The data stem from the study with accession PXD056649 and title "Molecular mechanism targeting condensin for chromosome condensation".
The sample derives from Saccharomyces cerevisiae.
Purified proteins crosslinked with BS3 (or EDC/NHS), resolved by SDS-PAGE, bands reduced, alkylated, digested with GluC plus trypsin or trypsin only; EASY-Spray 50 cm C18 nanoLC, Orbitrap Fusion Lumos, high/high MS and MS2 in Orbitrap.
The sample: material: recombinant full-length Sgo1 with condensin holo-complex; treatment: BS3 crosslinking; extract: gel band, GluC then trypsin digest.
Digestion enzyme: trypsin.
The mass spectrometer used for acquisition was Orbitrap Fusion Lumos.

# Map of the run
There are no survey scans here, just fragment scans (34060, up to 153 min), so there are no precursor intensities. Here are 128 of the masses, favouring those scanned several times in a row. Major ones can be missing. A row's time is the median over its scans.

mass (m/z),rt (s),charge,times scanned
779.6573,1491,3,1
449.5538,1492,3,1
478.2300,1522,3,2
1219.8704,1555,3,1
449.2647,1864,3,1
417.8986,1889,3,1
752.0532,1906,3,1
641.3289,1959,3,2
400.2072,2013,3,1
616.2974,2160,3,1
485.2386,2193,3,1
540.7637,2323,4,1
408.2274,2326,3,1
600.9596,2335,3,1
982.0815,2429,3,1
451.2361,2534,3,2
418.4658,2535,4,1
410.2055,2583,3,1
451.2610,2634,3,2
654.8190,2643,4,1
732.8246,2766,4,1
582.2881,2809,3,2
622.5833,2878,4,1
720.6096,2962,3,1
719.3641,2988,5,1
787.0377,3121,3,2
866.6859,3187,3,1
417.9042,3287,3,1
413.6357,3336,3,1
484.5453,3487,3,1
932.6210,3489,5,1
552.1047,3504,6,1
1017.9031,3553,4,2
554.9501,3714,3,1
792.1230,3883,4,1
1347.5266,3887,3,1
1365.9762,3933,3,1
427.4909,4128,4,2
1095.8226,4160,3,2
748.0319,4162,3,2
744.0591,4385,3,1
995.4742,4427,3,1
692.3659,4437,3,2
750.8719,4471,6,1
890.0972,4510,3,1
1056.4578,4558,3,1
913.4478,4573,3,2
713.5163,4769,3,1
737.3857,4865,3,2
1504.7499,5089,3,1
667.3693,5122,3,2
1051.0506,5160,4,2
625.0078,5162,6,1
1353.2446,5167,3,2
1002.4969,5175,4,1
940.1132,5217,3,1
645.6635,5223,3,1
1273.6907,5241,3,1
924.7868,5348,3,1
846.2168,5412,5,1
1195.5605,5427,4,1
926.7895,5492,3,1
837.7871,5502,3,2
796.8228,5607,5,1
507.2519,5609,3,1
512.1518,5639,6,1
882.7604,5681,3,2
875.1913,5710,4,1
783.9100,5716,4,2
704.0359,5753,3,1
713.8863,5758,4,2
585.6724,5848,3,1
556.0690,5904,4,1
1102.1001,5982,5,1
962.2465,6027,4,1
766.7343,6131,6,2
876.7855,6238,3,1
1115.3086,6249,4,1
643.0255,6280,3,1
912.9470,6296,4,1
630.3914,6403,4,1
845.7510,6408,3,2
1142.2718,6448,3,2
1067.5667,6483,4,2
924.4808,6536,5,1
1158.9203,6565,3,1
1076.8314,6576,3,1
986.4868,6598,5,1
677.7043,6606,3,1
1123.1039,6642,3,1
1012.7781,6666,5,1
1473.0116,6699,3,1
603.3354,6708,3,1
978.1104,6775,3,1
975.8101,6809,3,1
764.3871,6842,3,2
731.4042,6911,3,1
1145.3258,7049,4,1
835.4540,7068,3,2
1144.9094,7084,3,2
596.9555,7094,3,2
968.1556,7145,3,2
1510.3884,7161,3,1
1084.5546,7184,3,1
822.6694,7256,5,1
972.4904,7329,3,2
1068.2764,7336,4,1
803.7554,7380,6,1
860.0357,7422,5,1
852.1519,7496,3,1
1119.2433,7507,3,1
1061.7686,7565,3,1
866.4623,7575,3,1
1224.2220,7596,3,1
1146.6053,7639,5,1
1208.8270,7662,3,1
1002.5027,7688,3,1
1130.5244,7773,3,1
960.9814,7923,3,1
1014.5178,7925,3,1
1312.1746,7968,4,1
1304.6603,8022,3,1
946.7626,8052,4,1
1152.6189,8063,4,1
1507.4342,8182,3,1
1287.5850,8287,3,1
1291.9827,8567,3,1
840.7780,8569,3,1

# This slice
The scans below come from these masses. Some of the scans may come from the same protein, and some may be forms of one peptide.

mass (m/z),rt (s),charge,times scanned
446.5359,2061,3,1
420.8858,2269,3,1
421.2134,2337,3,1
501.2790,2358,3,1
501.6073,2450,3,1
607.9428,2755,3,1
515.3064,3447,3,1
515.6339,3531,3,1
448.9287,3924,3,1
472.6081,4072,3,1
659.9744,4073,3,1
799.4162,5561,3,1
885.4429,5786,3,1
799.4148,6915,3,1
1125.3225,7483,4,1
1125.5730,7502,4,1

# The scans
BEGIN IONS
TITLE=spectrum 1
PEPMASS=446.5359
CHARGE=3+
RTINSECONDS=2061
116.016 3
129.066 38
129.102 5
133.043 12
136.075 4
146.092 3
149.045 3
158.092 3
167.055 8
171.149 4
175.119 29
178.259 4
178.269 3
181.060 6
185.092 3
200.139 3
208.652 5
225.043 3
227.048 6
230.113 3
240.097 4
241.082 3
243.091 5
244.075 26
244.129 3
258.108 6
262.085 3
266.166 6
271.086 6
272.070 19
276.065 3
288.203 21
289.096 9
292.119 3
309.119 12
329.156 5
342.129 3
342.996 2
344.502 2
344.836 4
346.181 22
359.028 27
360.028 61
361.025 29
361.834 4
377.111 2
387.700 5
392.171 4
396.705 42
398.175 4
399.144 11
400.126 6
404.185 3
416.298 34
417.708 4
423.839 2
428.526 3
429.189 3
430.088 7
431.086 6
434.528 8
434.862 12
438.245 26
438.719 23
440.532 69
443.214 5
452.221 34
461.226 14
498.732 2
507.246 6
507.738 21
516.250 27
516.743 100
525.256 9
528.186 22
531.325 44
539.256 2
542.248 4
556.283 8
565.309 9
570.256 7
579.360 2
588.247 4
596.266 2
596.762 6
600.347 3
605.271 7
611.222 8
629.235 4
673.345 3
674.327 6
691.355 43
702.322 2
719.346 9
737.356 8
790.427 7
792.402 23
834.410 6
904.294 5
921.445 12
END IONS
Ions assigned: 175.119 -> y1, 288.203 -> y2, 416.298 -> y3, 208.652 -> y3++, 531.325 -> y4, 266.166 -> y4++, 691.355 -> y5, 346.181 -> y5++, 792.402 -> y6, 396.705 -> y6++, 921.445 -> y7, 461.226 -> y7++, 525.256 -> y8++, 605.271 -> y9++, 289.096 -> b2, 158.092 -> y1-NH3, 200.139 -> y3-NH3++, 673.345 -> y5-H2O, 674.327 -> y5-NH3, 387.700 -> y6-H2O++, 452.221 -> y7-H2O++, 516.250 -> y8-H2O++, 516.743 -> y8-NH3++, 596.266 -> y9-H2O++, 596.762 -> y9-NH3++, 271.086 -> b2-H2O, 272.070 -> b2-NH3, 399.144 -> b3-H2O, 400.126 -> b3-NH3, 528.186 -> b4-H2O, 629.235 -> b5-H2O, 904.294 -> b7-H2O, 440.532 -> parent-H2O+++, 230.113 -> internal QE-CO, 240.097 -> internal QE-H2O, 244.075 -> internal TC[Carbamidomethyl]-H2O, 244.129 -> internal DK, 258.108 -> internal QE, 262.085 -> internal TC[Carbamidomethyl], 276.065 -> internal C[Carbamidomethyl]D, 377.111 -> internal TC[Carbamidomethyl]D, 133.043 -> Imm-C(cam)
Rank 1: QC[Carbamidomethyl]QETC[Carbamidomethyl]DKLR
Reliability: 0.99
Protein: Structural maintenance of chromosomes protein 2 (SMC2, P38989)

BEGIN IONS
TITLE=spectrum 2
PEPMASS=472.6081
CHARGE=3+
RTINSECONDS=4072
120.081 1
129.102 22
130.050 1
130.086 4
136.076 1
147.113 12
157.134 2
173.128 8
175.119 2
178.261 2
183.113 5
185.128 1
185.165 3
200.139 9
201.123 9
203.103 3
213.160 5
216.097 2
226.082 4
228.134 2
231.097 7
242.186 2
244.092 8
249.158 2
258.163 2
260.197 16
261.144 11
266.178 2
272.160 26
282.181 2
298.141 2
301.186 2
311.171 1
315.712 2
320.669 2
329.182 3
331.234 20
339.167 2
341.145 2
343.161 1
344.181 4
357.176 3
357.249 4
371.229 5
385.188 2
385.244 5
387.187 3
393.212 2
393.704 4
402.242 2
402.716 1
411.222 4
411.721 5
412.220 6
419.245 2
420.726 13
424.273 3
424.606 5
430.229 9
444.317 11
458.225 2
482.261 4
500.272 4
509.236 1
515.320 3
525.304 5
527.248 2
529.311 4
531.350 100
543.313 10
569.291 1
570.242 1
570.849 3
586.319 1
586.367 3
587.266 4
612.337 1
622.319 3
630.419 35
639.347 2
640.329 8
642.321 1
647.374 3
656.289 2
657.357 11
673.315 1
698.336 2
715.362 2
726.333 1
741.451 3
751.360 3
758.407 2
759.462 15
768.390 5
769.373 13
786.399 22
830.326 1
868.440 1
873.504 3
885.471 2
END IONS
Ions assigned: 147.113 -> y1, 260.197 -> y2, 331.234 -> y3, 444.317 -> y4, 531.350 -> y5, 266.178 -> y5++, 630.419 -> y6, 315.712 -> y6++, 759.462 -> y7, 873.504 -> y8, 200.139 -> b2, 301.186 -> b3, 430.229 -> b4, 543.313 -> b5, 272.160 -> b5++, 657.357 -> b6, 329.182 -> b6++, 786.399 -> b7, 393.704 -> b7++, 885.471 -> b8, 129.102 -> y1-H2O, 130.086 -> y1-NH3, 242.186 -> y2-H2O, 741.451 -> y7-H2O, 371.229 -> y7-H2O++, 183.113 -> b2-NH3, 412.220 -> b4-H2O, 525.304 -> b5-H2O, 639.347 -> b6-H2O, 640.329 -> b6-NH3, 320.669 -> b6-NH3++, 768.390 -> b7-H2O, 769.373 -> b7-NH3, 385.188 -> b7-NH3++, 868.440 -> b8-NH3, 515.320 -> a5, 758.407 -> a7, 157.134 -> internal LA-CO, 173.128 -> internal SL-CO, 185.128 -> internal LA, 201.123 -> internal SL, 203.103 -> internal TE-CO, 216.097 -> internal NE-CO, 226.082 -> internal NE-H2O, 228.134 -> internal LN, 231.097 -> internal TE, 244.092 -> internal NE, 339.167 -> internal ELN-H2O, 343.161 -> internal NEV, 344.181 -> internal TEL, 357.176 -> internal ELN, 385.244 -> internal SLAI, 458.225 -> internal TELN
Rank 1: AKTELNEVSLAIK
Reliability: 0.99
Protein: Structural maintenance of chromosomes protein 2 (SMC2, P38989)

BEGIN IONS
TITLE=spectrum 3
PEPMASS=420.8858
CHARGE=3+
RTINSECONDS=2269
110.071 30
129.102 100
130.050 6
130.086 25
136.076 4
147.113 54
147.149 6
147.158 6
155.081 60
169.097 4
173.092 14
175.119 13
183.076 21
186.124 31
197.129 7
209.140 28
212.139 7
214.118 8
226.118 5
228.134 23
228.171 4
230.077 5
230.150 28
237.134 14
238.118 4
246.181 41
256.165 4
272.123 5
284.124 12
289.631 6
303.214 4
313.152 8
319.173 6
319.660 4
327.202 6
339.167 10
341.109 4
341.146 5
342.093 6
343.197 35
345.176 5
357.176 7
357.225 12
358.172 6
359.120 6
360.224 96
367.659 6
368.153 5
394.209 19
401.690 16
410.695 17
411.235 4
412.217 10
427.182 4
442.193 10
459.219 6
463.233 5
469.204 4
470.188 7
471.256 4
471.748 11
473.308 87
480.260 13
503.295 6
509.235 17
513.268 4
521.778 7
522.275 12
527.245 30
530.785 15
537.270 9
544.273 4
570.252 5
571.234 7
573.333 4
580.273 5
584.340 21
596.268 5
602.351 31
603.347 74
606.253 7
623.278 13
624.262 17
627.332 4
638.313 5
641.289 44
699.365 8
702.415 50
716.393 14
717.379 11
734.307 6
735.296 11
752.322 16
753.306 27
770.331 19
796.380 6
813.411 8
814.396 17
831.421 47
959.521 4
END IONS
Ions assigned: 147.113 -> y1, 246.181 -> y2, 360.224 -> y3, 473.308 -> y4, 602.351 -> y5, 716.393 -> y6, 831.421 -> y7, 959.521 -> y8, 480.260 -> y8++, 530.785 -> y9++, 129.102 -> y1-H2O, 130.086 -> y1-NH3, 228.171 -> y2-H2O, 343.197 -> y3-NH3, 584.340 -> y5-H2O, 699.365 -> y6-NH3, 813.411 -> y7-H2O, 814.396 -> y7-NH3, 471.256 -> y8-H2O++, 471.748 -> y8-NH3++, 521.778 -> y9-H2O++, 522.275 -> y9-NH3++, 183.076 -> b2-H2O, 284.124 -> b3-H2O, 412.217 -> b4-H2O, 527.245 -> b5-H2O, 641.289 -> b6-H2O, 770.331 -> b7-H2O, 173.092 -> a2, 186.124 -> internal NV-CO, 212.139 -> internal TK-H2O, 214.118 -> internal NV, 228.134 -> internal LN, 230.077 -> internal DN, 230.150 -> internal TK, 327.202 -> internal LNV, 339.167 -> internal NEL-H2O, 341.109 -> internal DNE-H2O, 345.176 -> internal TKD, 357.176 -> internal NEL, 358.172 -> internal KDN, 359.120 -> internal DNE, 459.219 -> internal TKDN
Rank 1: EATKDNELNVK
Reliability: 0.99
Protein: Structural maintenance of chromosomes protein 2 (SMC2, P38989)

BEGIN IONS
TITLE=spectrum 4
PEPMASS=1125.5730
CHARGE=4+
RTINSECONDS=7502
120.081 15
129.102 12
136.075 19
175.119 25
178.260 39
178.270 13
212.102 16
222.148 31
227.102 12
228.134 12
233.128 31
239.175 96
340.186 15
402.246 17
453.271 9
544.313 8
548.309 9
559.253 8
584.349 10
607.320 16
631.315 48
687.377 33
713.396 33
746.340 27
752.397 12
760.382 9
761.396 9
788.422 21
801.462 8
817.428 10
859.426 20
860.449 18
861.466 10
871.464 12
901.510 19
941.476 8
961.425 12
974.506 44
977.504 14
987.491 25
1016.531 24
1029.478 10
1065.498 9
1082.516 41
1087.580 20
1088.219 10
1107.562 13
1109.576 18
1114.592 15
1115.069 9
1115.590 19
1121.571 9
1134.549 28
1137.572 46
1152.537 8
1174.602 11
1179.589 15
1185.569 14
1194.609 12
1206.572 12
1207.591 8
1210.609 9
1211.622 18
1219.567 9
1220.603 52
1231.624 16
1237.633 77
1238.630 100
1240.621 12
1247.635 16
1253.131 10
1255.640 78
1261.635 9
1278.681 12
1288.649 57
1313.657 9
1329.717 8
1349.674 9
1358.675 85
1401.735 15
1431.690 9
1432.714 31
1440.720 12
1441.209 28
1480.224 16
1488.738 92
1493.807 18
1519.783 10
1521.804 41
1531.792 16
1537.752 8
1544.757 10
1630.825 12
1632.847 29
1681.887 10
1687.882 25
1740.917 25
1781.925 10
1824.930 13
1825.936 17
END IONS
Ions assigned: 175.119 -> y1, 402.246 -> y3, 631.315 -> y5, 746.340 -> y6, 859.426 -> y7, 987.491 -> y8, 1134.549 -> y9, 1247.635 -> y10, 1432.714 -> y12, 1531.792 -> y13, 1687.882 -> y15, 1824.930 -> y16, 1115.069 -> y20++, 1179.589 -> y21++, 1253.131 -> y22++, 1358.675 -> y24++, 1488.738 -> y26++, 1210.609 -> y31+++, 1349.674 -> y24-H2O++, 1431.690 -> y25-NH3++, 1480.224 -> y26-NH3++, 559.253 -> internal PNFEA, 120.081 -> Imm-F, 136.075 -> Imm-Y, 1825.936 -> y16 iso1
Rank 1: RRVTNLEFNYTKPYPNFEASFVHGVVGQLFQIDNDNIR via the M+1 peak
Reliability: 0.90
Next best: RRVTNLEFN[Deamidated]YTKPYPNFEASFVHGVVGQLFQIDNDNIR (0.05)
Deamidation and a 13C precursor both add about 1 Da.
Protein: Structural maintenance of chromosomes protein 2 (SMC2, P38989)

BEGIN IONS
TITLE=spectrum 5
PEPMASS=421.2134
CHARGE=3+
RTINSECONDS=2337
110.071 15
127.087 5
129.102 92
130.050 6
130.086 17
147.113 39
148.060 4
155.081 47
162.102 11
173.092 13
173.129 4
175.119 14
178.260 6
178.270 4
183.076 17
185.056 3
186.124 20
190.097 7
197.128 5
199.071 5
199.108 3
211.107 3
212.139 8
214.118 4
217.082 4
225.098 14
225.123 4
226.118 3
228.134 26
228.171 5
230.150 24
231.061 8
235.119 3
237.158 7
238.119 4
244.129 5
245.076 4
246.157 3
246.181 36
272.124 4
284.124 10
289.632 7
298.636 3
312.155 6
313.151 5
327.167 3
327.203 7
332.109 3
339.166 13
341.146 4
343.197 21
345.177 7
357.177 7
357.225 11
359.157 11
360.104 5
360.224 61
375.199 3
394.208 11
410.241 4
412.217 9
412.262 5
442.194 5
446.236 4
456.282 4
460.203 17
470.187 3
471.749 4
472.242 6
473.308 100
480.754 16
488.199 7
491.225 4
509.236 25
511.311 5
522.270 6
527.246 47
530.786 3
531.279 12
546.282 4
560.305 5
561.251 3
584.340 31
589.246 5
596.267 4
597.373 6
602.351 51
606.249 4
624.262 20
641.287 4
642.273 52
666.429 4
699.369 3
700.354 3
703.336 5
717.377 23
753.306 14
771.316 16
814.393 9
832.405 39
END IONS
Against scan 3, the neutral mass is about 0.98 Da heavier. Recurring here: that scan's y1, y2, y3, y4 and y5. Shifted by that mass, divided by the ion's charge: scan 3's y6 to 717.377, y7 to 832.405, y8++ to 480.754, y9++ to 531.279.
Ions assigned: 147.113 -> y1, 246.181 -> y2, 360.224 -> y3, 473.308 -> y4, 237.158 -> y4++, 602.351 -> y5, 717.377 -> y6, 832.405 -> y7, 480.754 -> y8++, 531.279 -> y9++, 129.102 -> y1-H2O, 130.086 -> y1-NH3, 228.171 -> y2-H2O, 343.197 -> y3-NH3, 456.282 -> y4-NH3, 584.340 -> y5-H2O, 699.369 -> y6-H2O, 700.354 -> y6-NH3, 814.393 -> y7-H2O, 471.749 -> y8-H2O++, 472.242 -> y8-NH3++, 522.270 -> y9-H2O++, 183.076 -> b2-H2O, 284.124 -> b3-H2O, 412.217 -> b4-H2O, 527.246 -> b5-H2O, 642.273 -> b6-H2O, 771.316 -> b7-H2O, 173.092 -> a2, 186.124 -> internal NV-CO, 212.139 -> internal TK-H2O, 214.118 -> internal NV, 217.082 -> internal N[Deamidated]E-CO, 228.134 -> internal LN, 230.150 -> internal TK, 231.061 -> internal DN[Deamidated], 244.129 -> internal KD, 245.076 -> internal N[Deamidated]E, 327.167 -> internal TKD-H2O, 327.203 -> internal LNV, 339.166 -> internal ELN-H2O, 345.177 -> internal TKD, 357.177 -> internal ELN, 359.157 -> internal KDN[Deamidated], 360.104 -> internal DN[Deamidated]E, 460.203 -> internal TKDN[Deamidated], 488.199 -> internal KDN[Deamidated]E
Rank 1: EATKDN[Deamidated]ELNVK
Reliability: 0.99
Protein: Structural maintenance of chromosomes protein 2 (SMC2, P38989)

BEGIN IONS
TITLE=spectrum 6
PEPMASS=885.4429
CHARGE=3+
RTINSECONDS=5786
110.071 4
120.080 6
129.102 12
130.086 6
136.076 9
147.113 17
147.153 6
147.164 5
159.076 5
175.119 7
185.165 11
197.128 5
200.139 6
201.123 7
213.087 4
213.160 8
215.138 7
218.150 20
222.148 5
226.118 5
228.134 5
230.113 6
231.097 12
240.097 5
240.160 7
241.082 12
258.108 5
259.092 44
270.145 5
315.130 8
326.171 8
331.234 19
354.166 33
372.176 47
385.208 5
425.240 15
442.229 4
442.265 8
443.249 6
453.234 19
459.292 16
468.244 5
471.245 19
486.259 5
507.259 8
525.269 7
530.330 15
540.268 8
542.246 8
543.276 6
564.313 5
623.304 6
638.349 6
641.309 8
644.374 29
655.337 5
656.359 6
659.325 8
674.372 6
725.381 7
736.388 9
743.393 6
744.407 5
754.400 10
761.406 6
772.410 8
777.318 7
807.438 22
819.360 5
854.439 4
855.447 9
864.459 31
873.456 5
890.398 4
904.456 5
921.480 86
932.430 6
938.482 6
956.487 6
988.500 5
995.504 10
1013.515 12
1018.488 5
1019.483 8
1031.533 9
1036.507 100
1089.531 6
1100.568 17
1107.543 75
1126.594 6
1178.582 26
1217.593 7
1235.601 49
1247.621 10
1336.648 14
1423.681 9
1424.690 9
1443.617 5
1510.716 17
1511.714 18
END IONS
Ions assigned: 147.113 -> y1, 218.150 -> y2, 331.234 -> y3, 459.292 -> y4, 530.330 -> y5, 644.374 -> y6, 807.438 -> y7, 864.459 -> y8, 921.480 -> y9, 1036.507 -> y10, 1107.543 -> y11, 1178.582 -> y12, 1235.601 -> y13, 1336.648 -> y14, 1423.681 -> y15, 1510.716 -> y16, 259.092 -> b2, 372.176 -> b3, 471.245 -> b4, 659.325 -> b6, 772.410 -> b7, 873.456 -> b8, 1031.533 -> b10, 129.102 -> y1-H2O, 130.086 -> y1-NH3, 200.139 -> y2-H2O, 201.123 -> y2-NH3, 442.265 -> y4-NH3, 904.456 -> y9-NH3, 1018.488 -> y10-H2O, 1019.483 -> y10-NH3, 1089.531 -> y11-H2O, 1217.593 -> y13-H2O, 241.082 -> b2-H2O, 354.166 -> b3-H2O, 453.234 -> b4-H2O, 540.268 -> b5-H2O, 641.309 -> b6-H2O, 754.400 -> b7-H2O, 855.447 -> b8-H2O, 956.487 -> b9-H2O, 1013.515 -> b10-H2O, 1126.594 -> b11-H2O, 231.097 -> a2, 443.249 -> a4, 159.076 -> internal TG, 185.165 -> internal LV-CO, 197.128 -> internal TL-H2O, 213.160 -> internal LV, 215.138 -> internal TL, 230.113 -> internal TGA, 258.108 -> internal AAD, 315.130 -> internal GAAD, 136.076 -> Imm-Y, 1424.690 -> y15 iso1, 1511.714 -> y16 iso1
Rank 1: EELVSTLTTGISSTGAADGGYNAQLAK
Reliability: 0.99
Protein: Structural maintenance of chromosomes protein 2 (SMC2, P38989)

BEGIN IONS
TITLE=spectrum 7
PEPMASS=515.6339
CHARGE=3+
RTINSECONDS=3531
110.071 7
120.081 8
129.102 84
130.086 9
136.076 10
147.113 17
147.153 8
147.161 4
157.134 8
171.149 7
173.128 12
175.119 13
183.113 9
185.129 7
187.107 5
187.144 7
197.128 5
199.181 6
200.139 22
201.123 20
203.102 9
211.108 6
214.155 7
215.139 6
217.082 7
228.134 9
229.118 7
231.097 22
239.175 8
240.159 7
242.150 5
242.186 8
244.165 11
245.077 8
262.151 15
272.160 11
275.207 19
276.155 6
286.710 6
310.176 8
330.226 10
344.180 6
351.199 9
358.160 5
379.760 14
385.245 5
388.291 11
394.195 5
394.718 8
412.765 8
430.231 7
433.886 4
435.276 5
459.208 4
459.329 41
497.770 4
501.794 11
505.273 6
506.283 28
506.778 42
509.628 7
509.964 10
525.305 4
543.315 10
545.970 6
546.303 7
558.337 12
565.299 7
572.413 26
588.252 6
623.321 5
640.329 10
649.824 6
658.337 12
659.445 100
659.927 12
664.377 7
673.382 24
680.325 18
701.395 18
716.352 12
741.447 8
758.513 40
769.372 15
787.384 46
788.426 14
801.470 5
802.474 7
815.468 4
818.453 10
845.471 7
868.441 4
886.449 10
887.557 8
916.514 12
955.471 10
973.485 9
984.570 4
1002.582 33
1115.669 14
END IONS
Relative to scan 2, the neutral mass is about 129.08 Da heavier. Recurring here: scan 2's b2, b4, b5, b5++ and y1. Moved by the same mass: scan 2's y8 to 1002.582 (y9 here).
Ions assigned: 147.113 -> y1, 275.207 -> y2, 388.291 -> y3, 459.329 -> y4, 572.413 -> y5, 286.710 -> y5++, 659.445 -> y6, 330.226 -> y6++, 758.513 -> y7, 379.760 -> y7++, 887.557 -> y8, 1002.582 -> y9, 501.794 -> y9++, 1115.669 -> y10, 558.337 -> y10++, 673.382 -> y12++, 200.139 -> b2, 430.231 -> b4, 543.315 -> b5, 272.160 -> b5++, 658.337 -> b6, 787.384 -> b7, 394.195 -> b7++, 886.449 -> b8, 973.485 -> b9, 129.102 -> y1-H2O, 130.086 -> y1-NH3, 435.276 -> y8-H2O++, 984.570 -> y9-H2O, 664.377 -> y12-H2O++, 183.113 -> b2-NH3, 525.305 -> b5-H2O, 640.329 -> b6-H2O, 769.372 -> b7-H2O, 868.441 -> b8-H2O, 955.471 -> b9-H2O, 509.628 -> parent-H2O+++, 509.964 -> parent-NH3+++, 157.134 -> internal LA-CO, 173.128 -> internal SL-CO, 185.129 -> internal LA, 187.107 -> internal VS, 201.123 -> internal SL, 203.102 -> internal TE-CO, 217.082 -> internal N[Deamidated]E-CO, 229.118 -> internal LN[Deamidated], 231.097 -> internal TE, 242.186 -> internal IK, 245.077 -> internal N[Deamidated]E, 344.180 -> internal TEL, 358.160 -> internal ELN[Deamidated], 385.245 -> internal SLAI, 459.208 -> internal TELN[Deamidated]
Rank 1: AKTELN[Deamidated]EVSLAIKK
Reliability: 0.99
Protein: Structural maintenance of chromosomes protein 2 (SMC2, P38989)

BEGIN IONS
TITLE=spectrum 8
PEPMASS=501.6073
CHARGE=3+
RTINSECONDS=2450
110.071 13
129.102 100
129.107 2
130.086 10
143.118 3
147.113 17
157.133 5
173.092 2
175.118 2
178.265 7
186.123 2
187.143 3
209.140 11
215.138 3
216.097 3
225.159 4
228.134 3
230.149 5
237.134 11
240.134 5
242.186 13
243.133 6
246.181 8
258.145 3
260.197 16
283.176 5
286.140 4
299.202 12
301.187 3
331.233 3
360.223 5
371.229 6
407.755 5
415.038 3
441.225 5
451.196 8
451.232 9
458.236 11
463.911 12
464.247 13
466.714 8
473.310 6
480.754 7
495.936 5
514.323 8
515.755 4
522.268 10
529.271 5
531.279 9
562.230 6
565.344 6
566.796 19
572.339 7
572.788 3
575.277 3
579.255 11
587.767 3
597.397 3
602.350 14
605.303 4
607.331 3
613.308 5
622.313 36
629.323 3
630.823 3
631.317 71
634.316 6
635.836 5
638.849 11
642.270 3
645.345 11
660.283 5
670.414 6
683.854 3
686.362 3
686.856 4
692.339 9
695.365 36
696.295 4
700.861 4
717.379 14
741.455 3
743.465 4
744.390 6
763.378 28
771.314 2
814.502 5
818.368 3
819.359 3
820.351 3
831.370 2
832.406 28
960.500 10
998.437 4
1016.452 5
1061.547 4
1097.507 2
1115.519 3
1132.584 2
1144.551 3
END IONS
Relative to scan 5, this peptide measures about 241.18 Da heavier. Recurring here: scan 5's y2, y3, y4, y5, y6, y7, y8++ and y9++.
Ions assigned: 147.113 -> y1, 246.181 -> y2, 360.223 -> y3, 473.310 -> y4, 602.350 -> y5, 717.379 -> y6, 832.406 -> y7, 960.500 -> y8, 480.754 -> y8++, 1061.547 -> y9, 531.279 -> y9++, 1132.584 -> y10, 566.796 -> y10++, 631.317 -> y11++, 695.365 -> y12++, 463.911 -> y12+++, 242.186 -> b2, 371.229 -> b3, 451.232 -> b8++, 515.755 -> b9++, 629.323 -> b11++, 129.102 -> y1-H2O, 130.086 -> y1-NH3, 522.268 -> y9-H2O++, 622.313 -> y11-H2O++, 686.362 -> y12-H2O++, 686.856 -> y12-NH3++, 225.159 -> b2-NH3, 495.936 -> parent-NH3+++, 173.092 -> internal AT, 215.138 -> internal EL-CO, 228.134 -> internal LN, 230.149 -> internal TK, 240.134 -> internal KE-H2O, 243.133 -> internal EL, 258.145 -> internal KE, 283.176 -> internal ATK-H2O, 301.187 -> internal ATK, 464.247 -> y12+++ iso1
Rank 1: LKEATKDN[Deamidated]ELNVK
Reliability: 0.99
Protein: Structural maintenance of chromosomes protein 2 (SMC2, P38989)

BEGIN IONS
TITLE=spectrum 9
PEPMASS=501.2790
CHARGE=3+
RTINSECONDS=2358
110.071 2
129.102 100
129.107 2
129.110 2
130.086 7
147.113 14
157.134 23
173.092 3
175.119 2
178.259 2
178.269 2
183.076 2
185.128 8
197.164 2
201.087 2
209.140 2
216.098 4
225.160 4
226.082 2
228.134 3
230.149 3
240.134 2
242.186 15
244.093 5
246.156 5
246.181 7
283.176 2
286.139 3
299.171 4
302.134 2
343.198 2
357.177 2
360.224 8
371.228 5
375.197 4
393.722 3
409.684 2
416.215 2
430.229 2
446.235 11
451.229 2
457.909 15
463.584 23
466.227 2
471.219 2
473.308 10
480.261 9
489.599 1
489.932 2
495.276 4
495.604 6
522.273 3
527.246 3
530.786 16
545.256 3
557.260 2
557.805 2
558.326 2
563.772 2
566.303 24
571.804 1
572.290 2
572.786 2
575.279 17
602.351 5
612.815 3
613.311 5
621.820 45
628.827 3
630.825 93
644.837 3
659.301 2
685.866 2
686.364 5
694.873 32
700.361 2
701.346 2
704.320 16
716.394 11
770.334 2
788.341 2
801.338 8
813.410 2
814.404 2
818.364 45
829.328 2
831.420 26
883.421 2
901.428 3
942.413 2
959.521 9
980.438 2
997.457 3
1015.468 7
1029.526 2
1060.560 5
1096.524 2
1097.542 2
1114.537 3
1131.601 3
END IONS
Against scan 8, the neutral mass is about 0.98 Da lighter. The peaks in common include scan 8's b2, b3, y1, y2, y3, y4 and y5. Shifted by that mass, divided by the ion's charge: scan 8's b11++ to 628.827, y6 to 716.394, y7 to 831.420, y8 to 959.521, y8++ to 480.261.
Ions assigned: 147.113 -> y1, 246.181 -> y2, 360.224 -> y3, 473.308 -> y4, 602.351 -> y5, 716.394 -> y6, 831.420 -> y7, 416.215 -> y7++, 959.521 -> y8, 480.261 -> y8++, 1060.560 -> y9, 530.786 -> y9++, 1131.601 -> y10, 566.303 -> y10++, 630.825 -> y11++, 694.873 -> y12++, 463.584 -> y12+++, 242.186 -> b2, 371.228 -> b3, 393.722 -> b7++, 1029.526 -> b9, 571.804 -> b10++, 628.827 -> b11++, 129.102 -> y1-H2O, 130.086 -> y1-NH3, 343.198 -> y3-NH3, 813.410 -> y7-H2O, 522.273 -> y9-NH3++, 621.820 -> y11-H2O++, 685.866 -> y12-H2O++, 686.364 -> y12-NH3++, 225.160 -> b2-NH3, 495.276 -> parent-H2O+++, 495.604 -> parent-NH3+++, 173.092 -> internal AT, 183.076 -> internal EA-H2O, 201.087 -> internal EA, 216.098 -> internal NE-CO, 226.082 -> internal NE-H2O, 228.134 -> internal LN, 230.149 -> internal TK, 244.093 -> internal NE, 302.134 -> internal EAT, 357.177 -> internal NEL, 430.229 -> internal KEAT, 471.219 -> internal NELN
Rank 1: LKEATKDNELNVK
Reliability: 0.99
Protein: Structural maintenance of chromosomes protein 2 (SMC2, P38989)

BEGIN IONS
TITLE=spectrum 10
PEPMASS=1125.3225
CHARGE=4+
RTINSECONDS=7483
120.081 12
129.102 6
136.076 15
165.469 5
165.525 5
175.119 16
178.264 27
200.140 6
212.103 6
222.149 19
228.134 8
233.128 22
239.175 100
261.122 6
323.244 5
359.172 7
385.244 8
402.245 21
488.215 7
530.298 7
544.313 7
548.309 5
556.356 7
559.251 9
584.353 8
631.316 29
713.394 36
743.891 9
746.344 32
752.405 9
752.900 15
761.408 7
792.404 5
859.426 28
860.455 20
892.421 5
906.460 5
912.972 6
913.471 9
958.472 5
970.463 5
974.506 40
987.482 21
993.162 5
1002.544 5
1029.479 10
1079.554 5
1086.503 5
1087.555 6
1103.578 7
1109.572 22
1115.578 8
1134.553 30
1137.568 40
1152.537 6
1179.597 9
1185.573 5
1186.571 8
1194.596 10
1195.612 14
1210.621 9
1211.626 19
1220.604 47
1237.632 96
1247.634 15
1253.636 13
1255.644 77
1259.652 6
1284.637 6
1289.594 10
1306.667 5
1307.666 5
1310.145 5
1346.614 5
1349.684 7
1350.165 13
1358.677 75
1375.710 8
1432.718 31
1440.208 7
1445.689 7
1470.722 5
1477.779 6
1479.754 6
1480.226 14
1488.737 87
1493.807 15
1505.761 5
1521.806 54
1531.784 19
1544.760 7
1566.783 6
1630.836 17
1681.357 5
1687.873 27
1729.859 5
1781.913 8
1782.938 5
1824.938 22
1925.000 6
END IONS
Ions assigned: 175.119 -> y1, 402.245 -> y3, 631.316 -> y5, 746.344 -> y6, 859.426 -> y7, 987.482 -> y8, 1134.553 -> y9, 1247.634 -> y10, 1432.718 -> y12, 1531.784 -> y13, 1687.873 -> y15, 1824.938 -> y16, 912.972 -> y16++, 1079.554 -> y19++, 1179.597 -> y21++, 1310.145 -> y23++, 1358.677 -> y24++, 1440.208 -> y25++, 1488.737 -> y26++, 1782.938 -> b14, 970.463 -> y8-NH3, 1349.684 -> y24-H2O++, 1350.165 -> y24-NH3++, 1480.226 -> y26-NH3++, 752.900 -> b12-H2O++, 359.172 -> internal PNF, 488.215 -> internal PNFE, 559.251 -> internal PNFEA, 120.081 -> Imm-F, 136.076 -> Imm-Y, 913.471 -> y16++ iso1
Rank 1: RRVTNLEFNYTKPYPNFEASFVHGVVGQLFQIDNDNIR
Reliability: 0.99
Protein: Structural maintenance of chromosomes protein 2 (SMC2, P38989)

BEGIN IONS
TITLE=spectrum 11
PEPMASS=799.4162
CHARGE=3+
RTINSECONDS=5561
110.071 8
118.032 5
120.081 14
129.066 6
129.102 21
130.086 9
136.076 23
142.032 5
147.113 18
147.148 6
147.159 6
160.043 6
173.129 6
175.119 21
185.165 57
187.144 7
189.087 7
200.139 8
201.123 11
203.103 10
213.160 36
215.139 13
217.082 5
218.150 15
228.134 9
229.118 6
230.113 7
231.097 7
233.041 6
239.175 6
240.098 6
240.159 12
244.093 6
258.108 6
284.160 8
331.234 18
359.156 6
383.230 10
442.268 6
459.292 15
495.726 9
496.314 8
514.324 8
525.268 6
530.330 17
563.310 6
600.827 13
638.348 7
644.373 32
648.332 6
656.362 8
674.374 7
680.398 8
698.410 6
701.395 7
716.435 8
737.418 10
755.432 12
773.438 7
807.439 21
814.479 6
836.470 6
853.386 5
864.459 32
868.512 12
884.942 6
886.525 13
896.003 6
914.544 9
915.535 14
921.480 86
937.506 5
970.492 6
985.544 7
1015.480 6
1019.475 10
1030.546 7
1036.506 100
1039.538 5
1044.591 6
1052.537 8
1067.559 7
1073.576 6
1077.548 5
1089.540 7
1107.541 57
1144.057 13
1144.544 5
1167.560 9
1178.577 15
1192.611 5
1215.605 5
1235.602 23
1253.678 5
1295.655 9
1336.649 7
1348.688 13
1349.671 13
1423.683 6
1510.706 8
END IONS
Compared with scan 6, this peptide measures about 258.08 Da lighter. Recurring here: scan 6's y9, y10, y11, y12, y13, y14, y15 and y16. Shifted by that mass: that scan's b4 to 213.160 (b2 here), b7 to 514.324 (b5 here), b10 to 773.438 (b8 here).
Ions assigned: 147.113 -> y1, 218.150 -> y2, 331.234 -> y3, 459.292 -> y4, 530.330 -> y5, 644.373 -> y6, 807.439 -> y7, 864.459 -> y8, 921.480 -> y9, 1036.506 -> y10, 1107.541 -> y11, 1178.577 -> y12, 1235.602 -> y13, 1336.649 -> y14, 1423.683 -> y15, 1510.706 -> y16, 213.160 -> b2, 514.324 -> b5, 773.438 -> b8, 886.525 -> b9, 129.102 -> y1-H2O, 130.086 -> y1-NH3, 200.139 -> y2-H2O, 201.123 -> y2-NH3, 442.268 -> y4-NH3, 1019.475 -> y10-NH3, 1089.540 -> y11-H2O, 383.230 -> b4-H2O, 496.314 -> b5-H2O, 698.410 -> b7-H2O, 755.432 -> b8-H2O, 868.512 -> b9-H2O, 185.165 -> a2, 129.066 -> internal GA, 187.144 -> internal TL-CO, 189.087 -> internal ST, 203.103 -> internal TT, 215.139 -> internal TL, 230.113 -> internal TGA, 244.093 -> internal ADG, 258.108 -> internal AAD, 136.076 -> Imm-Y
Rank 1: LVSTLTTGISSTGAADGGYNAQLAK
Reliability: 0.99
Protein: Structural maintenance of chromosomes protein 2 (SMC2, P38989)

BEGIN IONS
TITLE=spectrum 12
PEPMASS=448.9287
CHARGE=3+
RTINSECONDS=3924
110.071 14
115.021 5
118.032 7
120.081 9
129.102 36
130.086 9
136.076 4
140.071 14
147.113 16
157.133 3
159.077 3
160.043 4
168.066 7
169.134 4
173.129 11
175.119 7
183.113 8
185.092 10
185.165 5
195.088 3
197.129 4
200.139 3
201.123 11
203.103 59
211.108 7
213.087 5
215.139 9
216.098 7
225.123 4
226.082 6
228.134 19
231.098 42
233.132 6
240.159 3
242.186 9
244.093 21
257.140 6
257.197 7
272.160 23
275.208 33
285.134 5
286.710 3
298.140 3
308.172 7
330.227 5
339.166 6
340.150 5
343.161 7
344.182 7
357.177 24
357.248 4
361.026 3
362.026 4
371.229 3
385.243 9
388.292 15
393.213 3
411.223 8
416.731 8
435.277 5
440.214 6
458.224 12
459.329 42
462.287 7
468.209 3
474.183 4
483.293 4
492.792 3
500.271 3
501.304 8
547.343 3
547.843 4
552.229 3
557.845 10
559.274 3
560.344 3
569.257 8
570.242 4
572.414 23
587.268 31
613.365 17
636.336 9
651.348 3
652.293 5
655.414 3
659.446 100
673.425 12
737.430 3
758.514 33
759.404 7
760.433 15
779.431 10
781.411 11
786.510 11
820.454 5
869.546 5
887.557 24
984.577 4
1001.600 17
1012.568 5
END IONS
Relative to scan 7, this peptide measures about 200.12 Da lighter. Shared peaks include that scan's y3, y4, y5, y5++, y6, y6++, y7 and y8. Shifted by that mass: scan 7's b6 to 458.224 (b4 here), b7 to 587.268 (b5 here).
Ions assigned: 147.113 -> y1, 275.208 -> y2, 388.292 -> y3, 459.329 -> y4, 572.414 -> y5, 286.710 -> y5++, 659.446 -> y6, 330.227 -> y6++, 758.514 -> y7, 887.557 -> y8, 1001.600 -> y9, 501.304 -> y9++, 557.845 -> y10++, 231.098 -> b2, 344.182 -> b3, 458.224 -> b4, 587.268 -> b5, 129.102 -> y1-H2O, 130.086 -> y1-NH3, 257.197 -> y2-H2O, 869.546 -> y8-H2O, 435.277 -> y8-H2O++, 984.577 -> y9-NH3, 492.792 -> y9-NH3++, 613.365 -> y11-H2O++, 213.087 -> b2-H2O, 440.214 -> b4-H2O, 569.257 -> b5-H2O, 570.242 -> b5-NH3, 203.103 -> a2, 559.274 -> a5, 173.129 -> internal SL-CO, 183.113 -> internal SL-H2O, 200.139 -> internal LN-CO, 201.123 -> internal SL, 216.098 -> internal NE-CO, 226.082 -> internal NE-H2O, 228.134 -> internal LN, 242.186 -> internal IK, 244.093 -> internal NE, 272.160 -> internal SLA, 339.166 -> internal ELN-H2O, 343.161 -> internal NEV, 357.177 -> internal ELN, 371.229 -> internal VSLA, 385.243 -> internal SLAI
Rank 1: TELNEVSLAIKK
Reliability: 0.99
Protein: Structural maintenance of chromosomes protein 2 (SMC2, P38989)

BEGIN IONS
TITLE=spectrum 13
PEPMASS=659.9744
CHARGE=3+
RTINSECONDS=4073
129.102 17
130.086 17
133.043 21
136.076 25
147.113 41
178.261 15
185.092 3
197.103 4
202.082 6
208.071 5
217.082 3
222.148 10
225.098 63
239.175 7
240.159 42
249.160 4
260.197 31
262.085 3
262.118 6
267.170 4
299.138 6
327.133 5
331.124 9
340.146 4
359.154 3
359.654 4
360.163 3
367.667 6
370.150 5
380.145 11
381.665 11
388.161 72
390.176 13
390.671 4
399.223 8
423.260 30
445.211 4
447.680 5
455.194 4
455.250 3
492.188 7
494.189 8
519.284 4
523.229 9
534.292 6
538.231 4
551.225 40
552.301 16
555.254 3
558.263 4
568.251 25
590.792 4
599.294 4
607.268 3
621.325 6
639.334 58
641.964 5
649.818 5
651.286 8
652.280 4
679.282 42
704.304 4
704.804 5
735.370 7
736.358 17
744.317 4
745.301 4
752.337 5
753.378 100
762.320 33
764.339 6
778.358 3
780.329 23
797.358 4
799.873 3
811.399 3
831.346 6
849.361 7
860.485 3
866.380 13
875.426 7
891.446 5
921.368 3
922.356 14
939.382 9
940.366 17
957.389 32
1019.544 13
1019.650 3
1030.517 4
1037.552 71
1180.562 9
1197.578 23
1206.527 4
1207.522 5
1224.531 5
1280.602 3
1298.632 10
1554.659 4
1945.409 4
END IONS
Ions assigned: 455.250 -> y7++, 519.284 -> y8++, 1298.632 -> y10, 649.818 -> y10++, 225.098 -> b2, 388.161 -> b3, 551.225 -> b4, 679.282 -> b5, 340.146 -> b5++, 780.329 -> b6, 390.671 -> b6++, 940.366 -> b7, 1019.544 -> y8-H2O, 1180.562 -> y9-NH3, 590.792 -> y9-NH3++, 370.150 -> b3-H2O, 762.320 -> b6-H2O, 381.665 -> b6-H2O++, 922.356 -> b7-H2O, 197.103 -> a2, 360.163 -> a3, 523.229 -> a4, 651.286 -> a5, 752.337 -> a6, 331.124 -> internal NSE, 380.145 -> internal SEY, 455.194 -> internal YYQ, 494.189 -> internal NSEY, 534.292 -> internal EYLK, 133.043 -> Imm-C(cam), 136.076 -> Imm-Y
Rank 1: SHYYQTC[Carbamidomethyl]KNSEYLKR via the M+1 peak
Reliability: 0.60
Next best: SHYYQTC[Carbamidomethyl]KN[Deamidated]SEYLKR (0.30)
Deamidation and a 13C precursor both add about 1 Da.
Protein: Structural maintenance of chromosomes protein 2 (SMC2, P38989)

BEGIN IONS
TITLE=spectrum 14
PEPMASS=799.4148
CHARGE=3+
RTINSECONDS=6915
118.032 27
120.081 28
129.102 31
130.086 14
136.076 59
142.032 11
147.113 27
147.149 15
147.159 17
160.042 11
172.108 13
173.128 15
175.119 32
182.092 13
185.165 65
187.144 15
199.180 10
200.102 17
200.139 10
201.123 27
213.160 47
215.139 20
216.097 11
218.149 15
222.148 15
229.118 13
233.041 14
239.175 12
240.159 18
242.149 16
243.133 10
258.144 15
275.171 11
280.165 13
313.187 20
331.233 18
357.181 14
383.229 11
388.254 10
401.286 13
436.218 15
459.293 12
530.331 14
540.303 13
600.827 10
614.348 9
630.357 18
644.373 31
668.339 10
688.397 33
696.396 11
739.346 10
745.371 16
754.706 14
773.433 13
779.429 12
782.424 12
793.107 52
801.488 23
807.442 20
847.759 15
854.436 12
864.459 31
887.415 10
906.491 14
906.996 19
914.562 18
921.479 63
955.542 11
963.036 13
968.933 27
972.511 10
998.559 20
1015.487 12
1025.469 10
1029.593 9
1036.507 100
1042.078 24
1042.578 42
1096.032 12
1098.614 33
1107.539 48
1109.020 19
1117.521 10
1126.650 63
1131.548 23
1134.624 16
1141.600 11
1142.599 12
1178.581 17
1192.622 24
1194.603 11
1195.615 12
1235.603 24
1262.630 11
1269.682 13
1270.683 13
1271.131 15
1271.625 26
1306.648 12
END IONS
Same precursor as scan 11, but 23 min later. Recurring here: scan 11's y6, y7, y8, y9, y10, y11, y12 and y13.
Ions assigned: 147.113 -> y1, 218.149 -> y2, 331.233 -> y3, 459.293 -> y4, 530.331 -> y5, 644.373 -> y6, 807.442 -> y7, 864.459 -> y8, 921.479 -> y9, 1036.507 -> y10, 1107.539 -> y11, 1178.581 -> y12, 1235.603 -> y13, 213.160 -> b2, 129.102 -> y1-H2O, 130.086 -> y1-NH3, 200.139 -> y2-H2O, 201.123 -> y2-NH3, 383.229 -> b4-H2O, 955.542 -> b10-H2O, 1042.578 -> b11-H2O, 185.165 -> a2, 200.102 -> internal GAA, 258.144 -> internal GIS, 313.187 -> internal AQL, 136.076 -> Imm-Y
Rank 1: LVSTLTTGISSTGAADGGYNAQLAK
Reliability: 0.99
Protein: Structural maintenance of chromosomes protein 2 (SMC2, P38989)

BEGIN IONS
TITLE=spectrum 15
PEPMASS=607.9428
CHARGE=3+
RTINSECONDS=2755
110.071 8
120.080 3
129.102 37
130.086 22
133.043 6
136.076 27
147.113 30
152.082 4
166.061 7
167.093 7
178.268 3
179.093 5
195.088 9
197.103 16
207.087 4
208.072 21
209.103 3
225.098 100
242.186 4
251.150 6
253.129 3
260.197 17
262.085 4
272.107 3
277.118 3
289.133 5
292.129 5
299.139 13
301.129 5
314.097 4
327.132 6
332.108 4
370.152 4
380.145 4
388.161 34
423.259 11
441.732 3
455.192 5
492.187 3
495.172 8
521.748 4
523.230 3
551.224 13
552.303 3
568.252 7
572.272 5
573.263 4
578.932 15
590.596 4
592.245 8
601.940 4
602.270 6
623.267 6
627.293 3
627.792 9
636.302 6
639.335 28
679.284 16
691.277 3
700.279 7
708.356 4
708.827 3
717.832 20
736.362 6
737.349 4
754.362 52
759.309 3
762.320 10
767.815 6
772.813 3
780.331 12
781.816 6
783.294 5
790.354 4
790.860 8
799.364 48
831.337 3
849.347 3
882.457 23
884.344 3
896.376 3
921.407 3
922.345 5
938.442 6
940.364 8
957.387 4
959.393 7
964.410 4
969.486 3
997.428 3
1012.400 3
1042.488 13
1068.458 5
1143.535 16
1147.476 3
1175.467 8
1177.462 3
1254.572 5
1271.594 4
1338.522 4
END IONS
Ions assigned: 147.113 -> y1, 260.197 -> y2, 423.259 -> y3, 552.303 -> y4, 639.335 -> y5, 754.362 -> y6, 882.457 -> y7, 441.732 -> y7++, 1042.488 -> y8, 521.748 -> y8++, 1143.535 -> y9, 572.272 -> y9++, 1271.594 -> y10, 636.302 -> y10++, 717.832 -> y11++, 799.364 -> y12++, 578.932 -> y13+++, 225.098 -> b2, 388.161 -> b3, 551.224 -> b4, 679.284 -> b5, 780.331 -> b6, 940.364 -> b7, 1068.458 -> b8, 592.245 -> b9++, 700.279 -> b11++, 781.816 -> b12++, 129.102 -> y1-H2O, 130.086 -> y1-NH3, 242.186 -> y2-H2O, 1254.572 -> y10-NH3, 627.293 -> y10-H2O++, 627.792 -> y10-NH3++, 708.827 -> y11-H2O++, 790.354 -> y12-H2O++, 207.087 -> b2-H2O, 370.152 -> b3-H2O, 762.320 -> b6-H2O, 922.345 -> b7-H2O, 691.277 -> b11-H2O++, 772.813 -> b12-H2O++, 197.103 -> a2, 523.230 -> a4, 601.940 -> parent-H2O+++, 602.270 -> parent-NH3+++, 262.085 -> internal TC[Carbamidomethyl], 289.133 -> internal C[Carbamidomethyl]K, 292.129 -> internal YQ, 299.139 -> internal YY-CO, 301.129 -> internal HY, 314.097 -> internal N[Deamidated]SE-H2O, 327.132 -> internal YY, 332.108 -> internal N[Deamidated]SE, 380.145 -> internal SEY, 455.192 -> internal YYQ, 495.172 -> internal N[Deamidated]SEY, 110.071 -> Imm-H, 133.043 -> Imm-C(cam), 136.076 -> Imm-Y, 790.860 -> y12-H2O++ iso1
Rank 1: SHYYQTC[Carbamidomethyl]KN[Deamidated]SEYLK
Reliability: 0.99
Protein: Structural maintenance of chromosomes protein 2 (SMC2, P38989)

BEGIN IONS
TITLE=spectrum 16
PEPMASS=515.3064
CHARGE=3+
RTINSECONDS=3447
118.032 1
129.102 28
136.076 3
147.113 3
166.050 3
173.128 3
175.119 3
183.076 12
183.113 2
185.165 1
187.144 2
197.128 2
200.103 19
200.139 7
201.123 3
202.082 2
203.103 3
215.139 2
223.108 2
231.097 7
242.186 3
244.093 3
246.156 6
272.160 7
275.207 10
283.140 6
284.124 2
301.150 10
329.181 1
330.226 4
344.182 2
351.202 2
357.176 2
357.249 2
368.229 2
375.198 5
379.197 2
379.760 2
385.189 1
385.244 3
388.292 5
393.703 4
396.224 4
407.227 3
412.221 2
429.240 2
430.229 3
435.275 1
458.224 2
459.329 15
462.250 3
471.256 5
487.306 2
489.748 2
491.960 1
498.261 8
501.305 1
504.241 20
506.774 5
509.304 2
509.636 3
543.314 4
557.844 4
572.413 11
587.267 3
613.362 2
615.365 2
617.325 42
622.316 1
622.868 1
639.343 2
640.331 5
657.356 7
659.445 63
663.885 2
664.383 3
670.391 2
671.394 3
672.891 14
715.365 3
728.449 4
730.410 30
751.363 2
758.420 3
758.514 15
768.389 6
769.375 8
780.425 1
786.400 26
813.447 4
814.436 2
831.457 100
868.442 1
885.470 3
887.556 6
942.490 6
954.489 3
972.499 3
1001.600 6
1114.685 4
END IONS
Compared with scan 7, the neutral mass is about 0.98 Da lighter. Shared peaks include that scan's y3, y4, y5, y6, y6++, y7, y7++ and y8. Moved by the same mass, divided by the ion's charge: scan 7's b6 to 657.356, b7 to 786.400, b7++ to 393.703, b8 to 885.470, b9 to 972.499.
Ions assigned: 147.113 -> y1, 275.207 -> y2, 388.292 -> y3, 459.329 -> y4, 572.413 -> y5, 659.445 -> y6, 330.226 -> y6++, 758.514 -> y7, 379.760 -> y7++, 887.556 -> y8, 1001.600 -> y9, 501.305 -> y9++, 1114.685 -> y10, 557.844 -> y10++, 672.891 -> y12++, 200.139 -> b2, 430.229 -> b4, 543.314 -> b5, 272.160 -> b5++, 657.356 -> b6, 329.181 -> b6++, 786.400 -> b7, 393.703 -> b7++, 885.470 -> b8, 972.499 -> b9, 129.102 -> y1-H2O, 435.275 -> y8-H2O++, 613.362 -> y11-H2O++, 663.885 -> y12-H2O++, 664.383 -> y12-NH3++, 183.113 -> b2-NH3, 412.221 -> b4-H2O, 639.343 -> b6-H2O, 640.331 -> b6-NH3, 768.389 -> b7-H2O, 769.375 -> b7-NH3, 385.189 -> b7-NH3++, 868.442 -> b8-NH3, 954.489 -> b9-H2O, 509.304 -> parent-H2O+++, 509.636 -> parent-NH3+++, 344.182 -> internal TEL, 357.176 -> internal ELN, 385.244 -> internal SLAI, 458.224 -> internal TELN
Rank 1: AKTELNEVSLAIKK
Reliability: 0.99
Protein: Structural maintenance of chromosomes protein 2 (SMC2, P38989)

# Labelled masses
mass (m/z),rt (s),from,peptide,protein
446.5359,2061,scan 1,QC[Carbamidomethyl]QETC[Carbamidomethyl]DKLR,SMC2
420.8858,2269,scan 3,EATKDNELNVK,SMC2
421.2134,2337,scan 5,EATKDN[Deamidated]ELNVK,SMC2
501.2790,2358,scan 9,LKEATKDNELNVK,SMC2
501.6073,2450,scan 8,LKEATKDN[Deamidated]ELNVK,SMC2
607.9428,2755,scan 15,SHYYQTC[Carbamidomethyl]KN[Deamidated]SEYLK,SMC2
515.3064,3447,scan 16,AKTELNEVSLAIKK,SMC2
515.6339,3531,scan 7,AKTELN[Deamidated]EVSLAIKK,SMC2
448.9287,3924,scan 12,TELNEVSLAIKK,SMC2
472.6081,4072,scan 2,AKTELNEVSLAIK,SMC2
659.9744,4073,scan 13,SHYYQTC[Carbamidomethyl]KNSEYLKR via the M+1 peak (uncertain),SMC2
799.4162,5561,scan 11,LVSTLTTGISSTGAADGGYNAQLAK,SMC2
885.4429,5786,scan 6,EELVSTLTTGISSTGAADGGYNAQLAK,SMC2
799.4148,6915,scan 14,LVSTLTTGISSTGAADGGYNAQLAK,SMC2
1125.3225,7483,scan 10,RRVTNLEFNYTKPYPNFEASFVHGVVGQLFQIDNDNIR,SMC2
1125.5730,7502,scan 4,RRVTNLEFNYTKPYPNFEASFVHGVVGQLFQIDNDNIR via the M+1 peak,SMC2

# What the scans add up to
- Scans 1, 2, 3, 4, 5, 6, 7, 8, 9, 10, 11, 12, 13, 14, 15 and 16: 11 peptides of Structural maintenance of chromosomes protein 2 (SMC2, P38989). These scans cover residues 379-419, 438-450, 454-463 and 488-539 of its 1170 residues.